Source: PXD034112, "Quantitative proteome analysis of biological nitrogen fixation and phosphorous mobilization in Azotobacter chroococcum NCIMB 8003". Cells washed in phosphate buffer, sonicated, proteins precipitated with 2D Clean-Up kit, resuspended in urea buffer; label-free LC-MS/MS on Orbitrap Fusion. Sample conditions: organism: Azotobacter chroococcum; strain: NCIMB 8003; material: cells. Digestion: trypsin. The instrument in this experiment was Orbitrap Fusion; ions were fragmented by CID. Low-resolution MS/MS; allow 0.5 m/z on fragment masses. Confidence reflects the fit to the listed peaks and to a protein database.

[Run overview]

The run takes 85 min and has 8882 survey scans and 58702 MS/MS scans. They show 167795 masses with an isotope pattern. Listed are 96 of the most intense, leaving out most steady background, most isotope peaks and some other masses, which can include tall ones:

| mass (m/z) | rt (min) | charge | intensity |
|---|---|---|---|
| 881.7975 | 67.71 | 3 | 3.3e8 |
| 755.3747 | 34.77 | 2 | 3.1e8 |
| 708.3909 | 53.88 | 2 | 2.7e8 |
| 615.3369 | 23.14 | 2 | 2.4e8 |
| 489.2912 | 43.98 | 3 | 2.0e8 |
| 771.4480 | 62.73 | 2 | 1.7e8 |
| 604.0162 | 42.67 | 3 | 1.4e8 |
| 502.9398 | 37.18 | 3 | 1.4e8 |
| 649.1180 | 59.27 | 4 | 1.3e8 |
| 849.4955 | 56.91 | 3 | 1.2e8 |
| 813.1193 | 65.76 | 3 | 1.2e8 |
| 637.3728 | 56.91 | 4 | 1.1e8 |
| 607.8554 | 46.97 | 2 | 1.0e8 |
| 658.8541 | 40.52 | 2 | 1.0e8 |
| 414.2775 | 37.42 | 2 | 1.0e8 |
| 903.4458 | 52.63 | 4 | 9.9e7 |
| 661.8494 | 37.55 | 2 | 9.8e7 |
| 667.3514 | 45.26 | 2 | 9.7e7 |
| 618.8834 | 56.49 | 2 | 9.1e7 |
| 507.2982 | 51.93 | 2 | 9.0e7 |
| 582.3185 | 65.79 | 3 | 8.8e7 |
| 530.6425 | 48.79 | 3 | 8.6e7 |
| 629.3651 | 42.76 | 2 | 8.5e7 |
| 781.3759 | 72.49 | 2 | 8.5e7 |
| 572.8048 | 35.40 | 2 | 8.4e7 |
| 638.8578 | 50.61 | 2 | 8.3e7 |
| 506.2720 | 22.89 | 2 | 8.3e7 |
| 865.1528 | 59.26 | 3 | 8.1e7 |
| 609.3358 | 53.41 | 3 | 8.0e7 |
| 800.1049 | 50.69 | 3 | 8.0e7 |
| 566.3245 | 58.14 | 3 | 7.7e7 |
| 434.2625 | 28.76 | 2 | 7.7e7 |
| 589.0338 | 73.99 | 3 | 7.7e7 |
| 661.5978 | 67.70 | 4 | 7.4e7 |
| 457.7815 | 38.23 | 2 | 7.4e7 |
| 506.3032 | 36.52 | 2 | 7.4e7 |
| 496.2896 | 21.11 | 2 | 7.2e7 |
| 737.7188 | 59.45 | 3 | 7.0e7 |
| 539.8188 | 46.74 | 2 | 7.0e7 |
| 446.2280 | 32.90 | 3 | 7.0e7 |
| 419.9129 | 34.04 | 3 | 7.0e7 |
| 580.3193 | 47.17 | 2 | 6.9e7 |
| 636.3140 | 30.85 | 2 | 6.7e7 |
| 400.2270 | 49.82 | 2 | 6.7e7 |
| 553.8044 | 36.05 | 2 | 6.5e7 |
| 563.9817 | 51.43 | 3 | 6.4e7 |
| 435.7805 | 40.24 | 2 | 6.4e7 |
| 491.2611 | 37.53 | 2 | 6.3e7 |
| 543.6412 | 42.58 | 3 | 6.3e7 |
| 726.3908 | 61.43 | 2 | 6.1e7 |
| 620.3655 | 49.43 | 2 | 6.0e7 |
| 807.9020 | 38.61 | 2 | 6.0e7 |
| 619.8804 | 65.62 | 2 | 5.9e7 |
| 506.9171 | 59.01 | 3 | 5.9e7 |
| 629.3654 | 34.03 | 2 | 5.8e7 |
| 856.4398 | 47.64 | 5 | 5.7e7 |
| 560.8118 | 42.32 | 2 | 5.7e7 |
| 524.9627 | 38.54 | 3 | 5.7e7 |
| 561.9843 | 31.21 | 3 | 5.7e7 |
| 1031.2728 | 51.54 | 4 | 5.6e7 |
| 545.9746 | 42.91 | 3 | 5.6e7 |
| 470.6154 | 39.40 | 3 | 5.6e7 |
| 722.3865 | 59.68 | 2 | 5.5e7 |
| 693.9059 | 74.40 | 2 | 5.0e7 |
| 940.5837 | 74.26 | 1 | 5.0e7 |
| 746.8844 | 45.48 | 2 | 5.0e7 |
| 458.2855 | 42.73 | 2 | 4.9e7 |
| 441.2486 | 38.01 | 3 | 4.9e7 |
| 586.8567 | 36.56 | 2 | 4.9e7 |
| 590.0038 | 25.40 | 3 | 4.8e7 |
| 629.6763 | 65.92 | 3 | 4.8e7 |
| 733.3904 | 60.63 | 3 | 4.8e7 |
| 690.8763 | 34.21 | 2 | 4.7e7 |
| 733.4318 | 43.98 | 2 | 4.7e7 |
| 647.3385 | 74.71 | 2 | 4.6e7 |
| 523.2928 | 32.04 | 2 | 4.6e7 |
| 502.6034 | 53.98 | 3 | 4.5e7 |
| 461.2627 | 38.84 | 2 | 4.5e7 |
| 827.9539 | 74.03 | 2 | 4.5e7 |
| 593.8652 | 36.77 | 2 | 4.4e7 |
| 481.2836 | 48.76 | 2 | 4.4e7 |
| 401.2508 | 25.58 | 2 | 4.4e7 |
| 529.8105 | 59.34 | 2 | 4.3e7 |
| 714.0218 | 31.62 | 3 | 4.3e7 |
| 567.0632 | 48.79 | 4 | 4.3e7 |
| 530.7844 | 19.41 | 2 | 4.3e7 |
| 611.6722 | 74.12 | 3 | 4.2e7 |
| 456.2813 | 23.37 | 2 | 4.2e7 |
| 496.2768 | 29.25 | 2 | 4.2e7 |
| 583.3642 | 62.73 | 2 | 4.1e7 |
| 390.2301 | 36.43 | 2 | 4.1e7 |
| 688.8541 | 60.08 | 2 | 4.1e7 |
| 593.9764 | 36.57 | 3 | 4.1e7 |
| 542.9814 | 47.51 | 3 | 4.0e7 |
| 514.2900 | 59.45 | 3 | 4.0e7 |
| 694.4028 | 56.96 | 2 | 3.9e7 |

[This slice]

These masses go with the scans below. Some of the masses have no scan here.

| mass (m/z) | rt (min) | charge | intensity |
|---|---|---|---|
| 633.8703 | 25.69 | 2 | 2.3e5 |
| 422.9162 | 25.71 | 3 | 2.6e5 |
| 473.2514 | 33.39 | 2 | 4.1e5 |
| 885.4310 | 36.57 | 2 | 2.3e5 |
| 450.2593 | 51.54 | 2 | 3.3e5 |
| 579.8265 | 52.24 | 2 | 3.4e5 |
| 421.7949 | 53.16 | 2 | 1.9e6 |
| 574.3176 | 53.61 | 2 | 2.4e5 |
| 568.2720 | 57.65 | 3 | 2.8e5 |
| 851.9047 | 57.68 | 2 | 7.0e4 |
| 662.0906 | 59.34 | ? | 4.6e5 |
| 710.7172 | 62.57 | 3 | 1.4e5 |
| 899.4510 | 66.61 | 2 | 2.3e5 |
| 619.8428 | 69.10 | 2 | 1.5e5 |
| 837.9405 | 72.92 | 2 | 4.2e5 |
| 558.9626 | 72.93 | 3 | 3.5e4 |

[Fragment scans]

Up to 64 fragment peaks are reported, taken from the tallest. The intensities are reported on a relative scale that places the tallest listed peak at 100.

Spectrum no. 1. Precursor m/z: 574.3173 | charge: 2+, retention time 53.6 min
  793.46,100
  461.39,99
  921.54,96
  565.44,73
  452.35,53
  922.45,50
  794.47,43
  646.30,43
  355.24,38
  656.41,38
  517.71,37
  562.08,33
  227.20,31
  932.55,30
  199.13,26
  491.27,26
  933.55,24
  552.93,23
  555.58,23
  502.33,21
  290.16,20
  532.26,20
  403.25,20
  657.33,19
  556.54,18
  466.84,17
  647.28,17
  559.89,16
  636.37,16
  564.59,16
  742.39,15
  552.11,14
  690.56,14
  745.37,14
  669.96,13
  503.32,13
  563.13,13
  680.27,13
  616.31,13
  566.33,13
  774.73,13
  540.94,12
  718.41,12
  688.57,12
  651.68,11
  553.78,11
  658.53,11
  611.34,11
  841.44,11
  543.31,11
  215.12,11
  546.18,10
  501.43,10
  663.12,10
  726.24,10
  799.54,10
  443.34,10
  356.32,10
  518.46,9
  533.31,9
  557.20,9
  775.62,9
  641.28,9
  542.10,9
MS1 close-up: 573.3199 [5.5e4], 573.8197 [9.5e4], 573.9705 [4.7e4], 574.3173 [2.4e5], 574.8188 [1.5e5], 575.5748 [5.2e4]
ID: ILQFNEIDR, probability 99%
What each peak is: y(2) (290.16) | y(3) (403.25) | y(4) (532.26) | y(5) (646.30) | y(6) (793.46) | y(7) (921.54) | y(7)^2+ (461.39) | y(8)^2+ (517.71) | b(2) (227.20) | b(3) (355.24) | b(4) (502.33) | b(5) (616.31) | b(6) (745.37) | b(7)-17 (841.44) | a(2) (199.13) | precursor-18^2+ (565.44) | b(3) M+1 (356.32) | y(4) M+1 (533.31) | y(5) M+1 (647.28) | y(6) M+1 (794.47) | y(7) M+1 (922.45)

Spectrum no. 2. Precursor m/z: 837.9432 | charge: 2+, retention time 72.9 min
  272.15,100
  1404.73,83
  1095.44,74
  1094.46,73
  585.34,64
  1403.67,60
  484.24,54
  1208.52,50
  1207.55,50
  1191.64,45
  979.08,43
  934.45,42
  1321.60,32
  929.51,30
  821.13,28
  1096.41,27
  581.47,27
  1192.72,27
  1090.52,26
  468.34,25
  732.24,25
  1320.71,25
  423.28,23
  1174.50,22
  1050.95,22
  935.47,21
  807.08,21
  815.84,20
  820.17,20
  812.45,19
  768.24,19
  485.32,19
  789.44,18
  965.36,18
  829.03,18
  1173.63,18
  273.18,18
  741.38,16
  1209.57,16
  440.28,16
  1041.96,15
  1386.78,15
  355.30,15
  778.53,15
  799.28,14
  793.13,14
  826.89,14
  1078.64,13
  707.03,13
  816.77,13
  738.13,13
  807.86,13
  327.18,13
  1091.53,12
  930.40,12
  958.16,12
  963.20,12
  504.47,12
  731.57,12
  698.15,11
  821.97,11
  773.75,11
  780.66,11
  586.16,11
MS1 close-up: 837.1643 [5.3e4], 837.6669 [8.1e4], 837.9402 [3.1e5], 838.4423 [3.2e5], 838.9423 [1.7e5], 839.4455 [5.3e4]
ID: LAGLLLC[+57.0215]SDFTPDPR, probability 99%
What each peak is: y(2) (272.15) | y(4) (484.24) | y(5) (585.34) | y(6) (732.24) | y(8) (934.45) | y(9) (1094.46) | y(10) (1207.55) | y(11) (1320.71) | b(4) (355.30) | b(5) (468.34) | b(6) (581.47) | b(7) (741.38) | b(10) (1090.52) | b(11) (1191.64) | b(13) (1403.67) | b(11)-18 (1173.63) | a(4) (327.18) | a(5) (440.28) | precursor-18^2+ (829.03) | y(4) M+1 (485.32) | y(5) M+1 (586.16) | y(8) M+1 (935.47) | b(10) M+1 (1091.53) | b(11) M+1 (1192.72)

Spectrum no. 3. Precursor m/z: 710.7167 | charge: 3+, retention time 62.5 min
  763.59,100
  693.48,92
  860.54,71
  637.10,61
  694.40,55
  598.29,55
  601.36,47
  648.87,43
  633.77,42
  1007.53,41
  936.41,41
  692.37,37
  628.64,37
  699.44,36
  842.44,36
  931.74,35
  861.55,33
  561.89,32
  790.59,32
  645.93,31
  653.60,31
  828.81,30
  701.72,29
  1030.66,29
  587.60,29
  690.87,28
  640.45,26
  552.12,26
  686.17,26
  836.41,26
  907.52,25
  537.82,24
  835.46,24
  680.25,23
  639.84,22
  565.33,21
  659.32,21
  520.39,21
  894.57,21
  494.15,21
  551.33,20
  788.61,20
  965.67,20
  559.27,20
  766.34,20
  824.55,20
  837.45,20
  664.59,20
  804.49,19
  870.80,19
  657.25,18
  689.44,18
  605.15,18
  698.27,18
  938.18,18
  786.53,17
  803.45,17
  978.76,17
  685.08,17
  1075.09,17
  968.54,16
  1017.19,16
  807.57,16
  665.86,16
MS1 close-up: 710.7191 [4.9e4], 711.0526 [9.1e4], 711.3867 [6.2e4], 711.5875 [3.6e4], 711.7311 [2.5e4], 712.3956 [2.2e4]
ID: SNDLIKHVTDATFEAEVLK, probability 30%
What each peak is: y(5) (559.27) | y(7) (835.46) | y(8) (936.41) | y(9) (1007.53) | y(10)^2+ (561.89) | b(11)^2+ (598.29) | b(14)^2+ (786.53) | b(8) or y(16)^2+ (907.52)

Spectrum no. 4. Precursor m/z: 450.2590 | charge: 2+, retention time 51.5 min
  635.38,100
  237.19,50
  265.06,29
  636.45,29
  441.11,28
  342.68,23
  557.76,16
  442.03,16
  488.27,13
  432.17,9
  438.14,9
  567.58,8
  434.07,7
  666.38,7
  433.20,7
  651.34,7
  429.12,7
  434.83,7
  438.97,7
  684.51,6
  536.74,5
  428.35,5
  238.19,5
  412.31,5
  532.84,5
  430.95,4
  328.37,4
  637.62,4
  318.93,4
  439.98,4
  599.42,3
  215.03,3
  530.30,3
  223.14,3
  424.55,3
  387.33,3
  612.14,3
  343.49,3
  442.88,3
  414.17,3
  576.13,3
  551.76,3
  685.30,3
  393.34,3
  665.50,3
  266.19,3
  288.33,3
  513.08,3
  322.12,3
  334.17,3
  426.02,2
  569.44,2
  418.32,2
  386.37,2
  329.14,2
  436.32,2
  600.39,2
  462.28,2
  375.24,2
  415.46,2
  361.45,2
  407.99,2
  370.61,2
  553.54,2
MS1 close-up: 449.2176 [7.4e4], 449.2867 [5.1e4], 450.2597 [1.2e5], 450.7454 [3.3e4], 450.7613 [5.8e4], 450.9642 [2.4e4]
ID: TYFTVLR, probability 80%
What each peak is: y(3) (387.33) | y(4) (488.27) | y(5) (635.38) | b(2) (265.06) | b(3) (412.31) | a(2) (237.19) | precursor-18^2+ (441.11) | y(5) M+1 (636.45)

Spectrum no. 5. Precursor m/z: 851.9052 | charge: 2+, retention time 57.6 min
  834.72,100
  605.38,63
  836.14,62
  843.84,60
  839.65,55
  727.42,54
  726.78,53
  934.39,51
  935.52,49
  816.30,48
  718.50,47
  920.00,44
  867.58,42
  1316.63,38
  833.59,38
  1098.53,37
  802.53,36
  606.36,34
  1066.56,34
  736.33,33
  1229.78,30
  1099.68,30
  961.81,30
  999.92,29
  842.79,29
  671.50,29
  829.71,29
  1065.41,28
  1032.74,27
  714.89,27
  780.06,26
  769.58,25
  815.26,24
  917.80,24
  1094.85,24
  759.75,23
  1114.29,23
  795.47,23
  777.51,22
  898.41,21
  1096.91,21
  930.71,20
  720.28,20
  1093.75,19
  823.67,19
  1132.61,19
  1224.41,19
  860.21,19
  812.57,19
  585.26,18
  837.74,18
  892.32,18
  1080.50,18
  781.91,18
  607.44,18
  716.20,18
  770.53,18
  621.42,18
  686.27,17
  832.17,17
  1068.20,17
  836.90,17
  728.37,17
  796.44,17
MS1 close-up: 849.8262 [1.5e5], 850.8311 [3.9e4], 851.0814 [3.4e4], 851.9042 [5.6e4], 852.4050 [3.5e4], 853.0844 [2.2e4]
ID: YSHSYMESLPDFVK, probability 98%
What each peak is: y(5) (605.38) | y(6) (718.50) | y(8) (934.39) | y(9) (1065.41) | b(7) (898.41) | b(9) (1098.53) | b(9)-18 (1080.50) | precursor-18^2+ (842.79) | b(9) M+1 (1099.68)

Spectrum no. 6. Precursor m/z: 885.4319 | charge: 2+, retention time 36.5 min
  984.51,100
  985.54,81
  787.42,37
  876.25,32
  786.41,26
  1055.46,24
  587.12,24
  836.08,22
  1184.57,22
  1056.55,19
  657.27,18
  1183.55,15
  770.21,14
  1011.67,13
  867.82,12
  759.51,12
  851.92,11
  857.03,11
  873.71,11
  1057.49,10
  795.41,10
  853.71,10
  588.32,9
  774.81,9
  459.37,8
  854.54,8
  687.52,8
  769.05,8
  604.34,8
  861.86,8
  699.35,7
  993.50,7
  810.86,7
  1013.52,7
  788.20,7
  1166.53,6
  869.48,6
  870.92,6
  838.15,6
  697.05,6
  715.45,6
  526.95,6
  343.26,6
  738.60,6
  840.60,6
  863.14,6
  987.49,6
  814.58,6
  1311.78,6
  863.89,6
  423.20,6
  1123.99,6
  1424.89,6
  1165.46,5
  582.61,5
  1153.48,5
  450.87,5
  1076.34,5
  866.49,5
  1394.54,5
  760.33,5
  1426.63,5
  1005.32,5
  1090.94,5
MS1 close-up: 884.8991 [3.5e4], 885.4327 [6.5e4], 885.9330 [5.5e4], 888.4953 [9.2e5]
ID: TDEIQQAPQTADEAPR, probability 99%
What each peak is: y(3) (343.26) | y(7) (759.51) | y(9) (984.51) | y(10) (1055.46) | y(12) (1311.78) | y(13) (1424.89) | b(4) (459.37) | b(6) (715.45) | b(7) (786.41) | b(9) (1011.67) | y(8)-18 (869.48) | b(8)-17 (866.49) | b(9)-18 (993.50) | y(5) or b(5) (587.12) | y(11) or b(11) (1183.55) | precursor-18^2+ (876.25) | y(7) M+1 (760.33) | y(10) M+1 (1056.55)

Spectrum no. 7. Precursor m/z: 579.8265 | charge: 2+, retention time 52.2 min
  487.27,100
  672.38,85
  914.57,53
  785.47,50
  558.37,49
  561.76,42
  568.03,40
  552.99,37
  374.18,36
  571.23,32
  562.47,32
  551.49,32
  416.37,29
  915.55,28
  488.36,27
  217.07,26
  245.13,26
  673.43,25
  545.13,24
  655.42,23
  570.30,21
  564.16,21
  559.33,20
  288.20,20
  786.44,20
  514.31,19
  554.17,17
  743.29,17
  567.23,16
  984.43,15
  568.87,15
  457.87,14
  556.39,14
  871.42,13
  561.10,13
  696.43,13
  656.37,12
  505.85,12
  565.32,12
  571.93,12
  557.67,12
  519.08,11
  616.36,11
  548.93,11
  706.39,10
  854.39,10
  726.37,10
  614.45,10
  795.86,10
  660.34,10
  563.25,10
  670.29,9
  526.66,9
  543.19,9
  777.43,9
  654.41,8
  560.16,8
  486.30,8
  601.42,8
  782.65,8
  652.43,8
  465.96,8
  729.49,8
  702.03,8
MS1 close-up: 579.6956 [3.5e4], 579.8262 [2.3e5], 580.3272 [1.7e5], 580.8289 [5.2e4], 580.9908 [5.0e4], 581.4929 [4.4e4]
ID: MLELNAAQIR, probability 99%
What each peak is: y(2) (288.20) | y(3) (416.37) | y(5) (558.37) | y(6) (672.38) | y(7) (785.47) | y(8) (914.57) | y(8)^2+ (457.87) | y(9)^2+ (514.31) | b(2) (245.13) | b(3) (374.18) | b(5) (601.42) | b(7) (743.29) | b(8) (871.42) | b(9) (984.43) | b(7)-17 (726.37) | b(8)-17 (854.39) | a(2) (217.07) | y(4) or b(4) (487.27) | b(6)-18 or y(6)-18 (654.41) | precursor-18^2+ (571.23) | y(5) M+1 (559.33) | y(6) M+1 (673.43) | y(7) M+1 (786.44) | y(8) M+1 (915.55)

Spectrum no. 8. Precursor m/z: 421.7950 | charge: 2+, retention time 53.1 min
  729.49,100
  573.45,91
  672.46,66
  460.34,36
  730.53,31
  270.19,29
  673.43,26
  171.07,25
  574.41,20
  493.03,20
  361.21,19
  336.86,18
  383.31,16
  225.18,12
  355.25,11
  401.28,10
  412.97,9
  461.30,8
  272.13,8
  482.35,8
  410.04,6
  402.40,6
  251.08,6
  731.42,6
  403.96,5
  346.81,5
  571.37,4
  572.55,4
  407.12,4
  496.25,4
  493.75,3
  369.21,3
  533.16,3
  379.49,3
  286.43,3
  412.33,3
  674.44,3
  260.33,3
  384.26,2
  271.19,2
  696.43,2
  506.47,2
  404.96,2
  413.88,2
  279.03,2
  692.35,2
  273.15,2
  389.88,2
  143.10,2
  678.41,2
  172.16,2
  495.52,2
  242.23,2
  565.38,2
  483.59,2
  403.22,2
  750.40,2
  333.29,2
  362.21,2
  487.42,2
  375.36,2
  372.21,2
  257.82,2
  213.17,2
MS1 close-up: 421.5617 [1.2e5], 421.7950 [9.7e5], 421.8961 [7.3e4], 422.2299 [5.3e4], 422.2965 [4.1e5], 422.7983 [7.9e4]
ID: IGVLVTLK, probability 99%
What each peak is: y(2) (260.33) | y(3) (361.21) | y(4) (460.34) | y(5) (573.45) | y(6) (672.46) | y(6)^2+ (336.86) | y(7) (729.49) | b(2) (171.07) | b(3) (270.19) | b(4) (383.31) | b(5) (482.35) | b(7) (696.43) | a(4) (355.25) | precursor-18^2+ (412.97) | y(3) M+1 (362.21) | b(4) M+1 (384.26) | y(4) M+1 (461.30) | y(5) M+1 (574.41) | y(6) M+1 (673.43) | y(7) M+1 (730.53)

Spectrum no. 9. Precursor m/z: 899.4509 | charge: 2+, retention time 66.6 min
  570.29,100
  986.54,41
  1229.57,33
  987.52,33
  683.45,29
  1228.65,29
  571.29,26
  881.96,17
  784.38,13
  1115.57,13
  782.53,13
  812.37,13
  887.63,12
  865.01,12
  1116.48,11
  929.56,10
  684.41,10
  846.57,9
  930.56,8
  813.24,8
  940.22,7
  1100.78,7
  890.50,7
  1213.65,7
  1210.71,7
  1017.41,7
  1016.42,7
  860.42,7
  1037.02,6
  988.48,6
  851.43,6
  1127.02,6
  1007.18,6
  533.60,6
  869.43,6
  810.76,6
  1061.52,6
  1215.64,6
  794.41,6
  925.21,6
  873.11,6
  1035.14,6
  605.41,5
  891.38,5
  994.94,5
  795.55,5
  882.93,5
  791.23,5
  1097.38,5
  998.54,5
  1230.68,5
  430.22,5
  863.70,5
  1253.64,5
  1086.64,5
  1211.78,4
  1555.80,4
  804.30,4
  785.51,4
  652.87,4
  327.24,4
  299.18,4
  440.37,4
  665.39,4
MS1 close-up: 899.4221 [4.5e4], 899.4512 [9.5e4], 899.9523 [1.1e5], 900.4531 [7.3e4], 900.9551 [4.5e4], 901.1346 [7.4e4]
ID: YYEEGGIGFVIPDNPK, probability 90%
What each peak is: y(5) (570.29) | y(6) (683.45) | y(7) (782.53) | y(8) (929.56) | y(9) (986.54) | y(12) (1213.65) | b(2) (327.24) | b(7) (812.37) | b(8) (869.43) | b(9) (1016.42) | b(10) (1115.57) | b(11) (1228.65) | y(6)-18 (665.39) | b(7)-18 (794.41) | b(8)-18 (851.43) | b(9)-18 (998.54) | b(11)-18 (1210.71) | a(2) (299.18) | a(7) (784.38) | precursor-18^2+ (890.50) | y(5) M+1 (571.29) | y(6) M+1 (684.41) | b(7) M+1 (813.24) | b(10) M+1 (1116.48) | b(11)-18 M+1 (1211.78)

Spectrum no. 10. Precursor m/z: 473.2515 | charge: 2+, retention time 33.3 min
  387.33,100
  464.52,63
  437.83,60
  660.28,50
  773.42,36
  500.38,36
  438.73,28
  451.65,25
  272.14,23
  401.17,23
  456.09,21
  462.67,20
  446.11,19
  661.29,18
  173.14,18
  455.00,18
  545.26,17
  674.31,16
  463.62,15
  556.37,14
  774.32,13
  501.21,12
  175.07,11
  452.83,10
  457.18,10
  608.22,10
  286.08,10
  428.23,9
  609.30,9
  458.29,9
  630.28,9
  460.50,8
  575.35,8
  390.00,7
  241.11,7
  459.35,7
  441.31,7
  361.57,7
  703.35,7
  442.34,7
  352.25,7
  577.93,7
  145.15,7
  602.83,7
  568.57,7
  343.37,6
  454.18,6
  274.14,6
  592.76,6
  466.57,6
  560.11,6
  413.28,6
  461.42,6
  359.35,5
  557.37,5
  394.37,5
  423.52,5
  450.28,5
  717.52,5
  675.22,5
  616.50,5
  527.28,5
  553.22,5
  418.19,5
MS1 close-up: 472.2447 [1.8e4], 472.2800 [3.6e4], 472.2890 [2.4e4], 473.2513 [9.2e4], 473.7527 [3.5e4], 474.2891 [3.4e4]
ID: TALC[+57.0215]VEPR, probability 99%
What each peak is: y(1) (175.07) | y(2) (272.14) | y(3) (401.17) | y(4) (500.38) | y(5) (660.28) | y(6) (773.42) | y(6)^2+ (387.33) | b(2) (173.14) | b(3) (286.08) | b(4) (446.11) | b(5) (545.26) | b(6) (674.31) | b(4)-18 (428.23) | b(5)-18 (527.28) | a(2) (145.15) | a(4) (418.19) | precursor-18^2+ (464.52) | y(4) M+1 (501.21) | y(5) M+1 (661.29) | b(6) M+1 (675.22) | y(6) M+1 (774.32)

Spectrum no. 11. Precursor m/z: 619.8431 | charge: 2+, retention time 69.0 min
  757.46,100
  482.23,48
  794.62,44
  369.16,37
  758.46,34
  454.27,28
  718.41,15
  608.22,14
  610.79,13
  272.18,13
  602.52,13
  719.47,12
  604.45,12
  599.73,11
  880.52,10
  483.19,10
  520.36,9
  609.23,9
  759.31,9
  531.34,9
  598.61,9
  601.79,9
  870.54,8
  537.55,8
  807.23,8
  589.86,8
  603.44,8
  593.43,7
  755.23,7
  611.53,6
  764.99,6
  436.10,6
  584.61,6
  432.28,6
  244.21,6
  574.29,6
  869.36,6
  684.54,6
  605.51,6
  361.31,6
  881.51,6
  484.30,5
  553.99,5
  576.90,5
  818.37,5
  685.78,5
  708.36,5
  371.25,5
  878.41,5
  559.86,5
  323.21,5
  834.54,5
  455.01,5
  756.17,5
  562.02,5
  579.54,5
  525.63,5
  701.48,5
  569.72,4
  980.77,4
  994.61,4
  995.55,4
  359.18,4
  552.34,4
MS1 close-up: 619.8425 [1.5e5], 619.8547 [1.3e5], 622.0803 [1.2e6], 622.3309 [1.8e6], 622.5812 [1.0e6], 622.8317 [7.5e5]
ID: [-17.0265]-QAADLPEVATLK, probability 99%
What each peak is: y(3) (361.31) | y(4) (432.28) | y(5) (531.34) | y(7) (757.46) | y(8) (870.54) | b(4) (369.16) | b(5) (482.23) | b(7) (708.36) | b(9) (878.41) | a(5) (454.27) | precursor-18^2+ (610.79) | b(5) M+1 (483.19) | y(7) M+1 (758.46)

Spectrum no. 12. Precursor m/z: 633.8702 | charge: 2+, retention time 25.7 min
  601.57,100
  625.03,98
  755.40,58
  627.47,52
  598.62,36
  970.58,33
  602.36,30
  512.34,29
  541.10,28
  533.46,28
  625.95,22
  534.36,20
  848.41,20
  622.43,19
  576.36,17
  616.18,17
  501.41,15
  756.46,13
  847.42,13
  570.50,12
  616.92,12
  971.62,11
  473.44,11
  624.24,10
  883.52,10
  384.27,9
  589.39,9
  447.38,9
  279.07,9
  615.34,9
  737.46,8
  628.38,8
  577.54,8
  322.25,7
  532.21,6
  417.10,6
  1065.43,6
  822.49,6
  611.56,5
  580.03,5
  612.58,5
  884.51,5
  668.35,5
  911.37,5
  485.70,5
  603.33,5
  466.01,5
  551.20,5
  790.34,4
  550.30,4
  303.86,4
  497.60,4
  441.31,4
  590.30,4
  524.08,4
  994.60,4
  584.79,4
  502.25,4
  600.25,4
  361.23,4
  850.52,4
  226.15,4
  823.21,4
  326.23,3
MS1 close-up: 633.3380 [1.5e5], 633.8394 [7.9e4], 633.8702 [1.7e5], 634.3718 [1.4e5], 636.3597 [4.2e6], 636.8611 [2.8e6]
ID: APQSKQPLLER, probability 99%
What each peak is: y(5) (627.47) | y(6) (755.40) | y(7) (883.52) | y(8) (970.58) | y(10)^2+ (598.62) | b(4) (384.27) | b(8) (850.52) | y(10)-18^2+ (589.39) | b(3)-18 (279.07) | b(6)-18 (622.43) | a(8) (822.49) | b(5) or y(4)-18 (512.34) | b(7) or y(6)-18 (737.46) | precursor-18^2+ (625.03) | y(5) M+1 (628.38) | y(6) M+1 (756.46) | y(7) M+1 (884.51) | y(8) M+1 (971.62)

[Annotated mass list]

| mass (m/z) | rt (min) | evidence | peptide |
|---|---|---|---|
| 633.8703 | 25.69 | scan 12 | APQSKQPLLER |
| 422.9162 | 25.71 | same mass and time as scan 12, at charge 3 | APQSKQPLLER |
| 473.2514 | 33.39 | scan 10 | TALC[+57.0215]VEPR |
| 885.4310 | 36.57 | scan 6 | TDEIQQAPQTADEAPR |
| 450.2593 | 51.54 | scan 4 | TYFTVLR (uncertain) |
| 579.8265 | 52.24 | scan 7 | MLELNAAQIR |
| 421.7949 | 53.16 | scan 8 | IGVLVTLK |
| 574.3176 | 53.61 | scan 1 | ILQFNEIDR |
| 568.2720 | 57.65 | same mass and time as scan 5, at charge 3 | YSHSYMESLPDFVK |
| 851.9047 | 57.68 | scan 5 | YSHSYMESLPDFVK |
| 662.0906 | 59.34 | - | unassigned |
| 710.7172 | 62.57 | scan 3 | SNDLIKHVTDATFEAEVLK (only a guess) |
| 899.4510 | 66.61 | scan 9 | YYEEGGIGFVIPDNPK |
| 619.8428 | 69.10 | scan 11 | [-17.0265]-QAADLPEVATLK |
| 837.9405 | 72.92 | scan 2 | LAGLLLC[+57.0215]SDFTPDPR |
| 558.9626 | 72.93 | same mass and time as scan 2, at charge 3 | LAGLLLC[+57.0215]SDFTPDPR |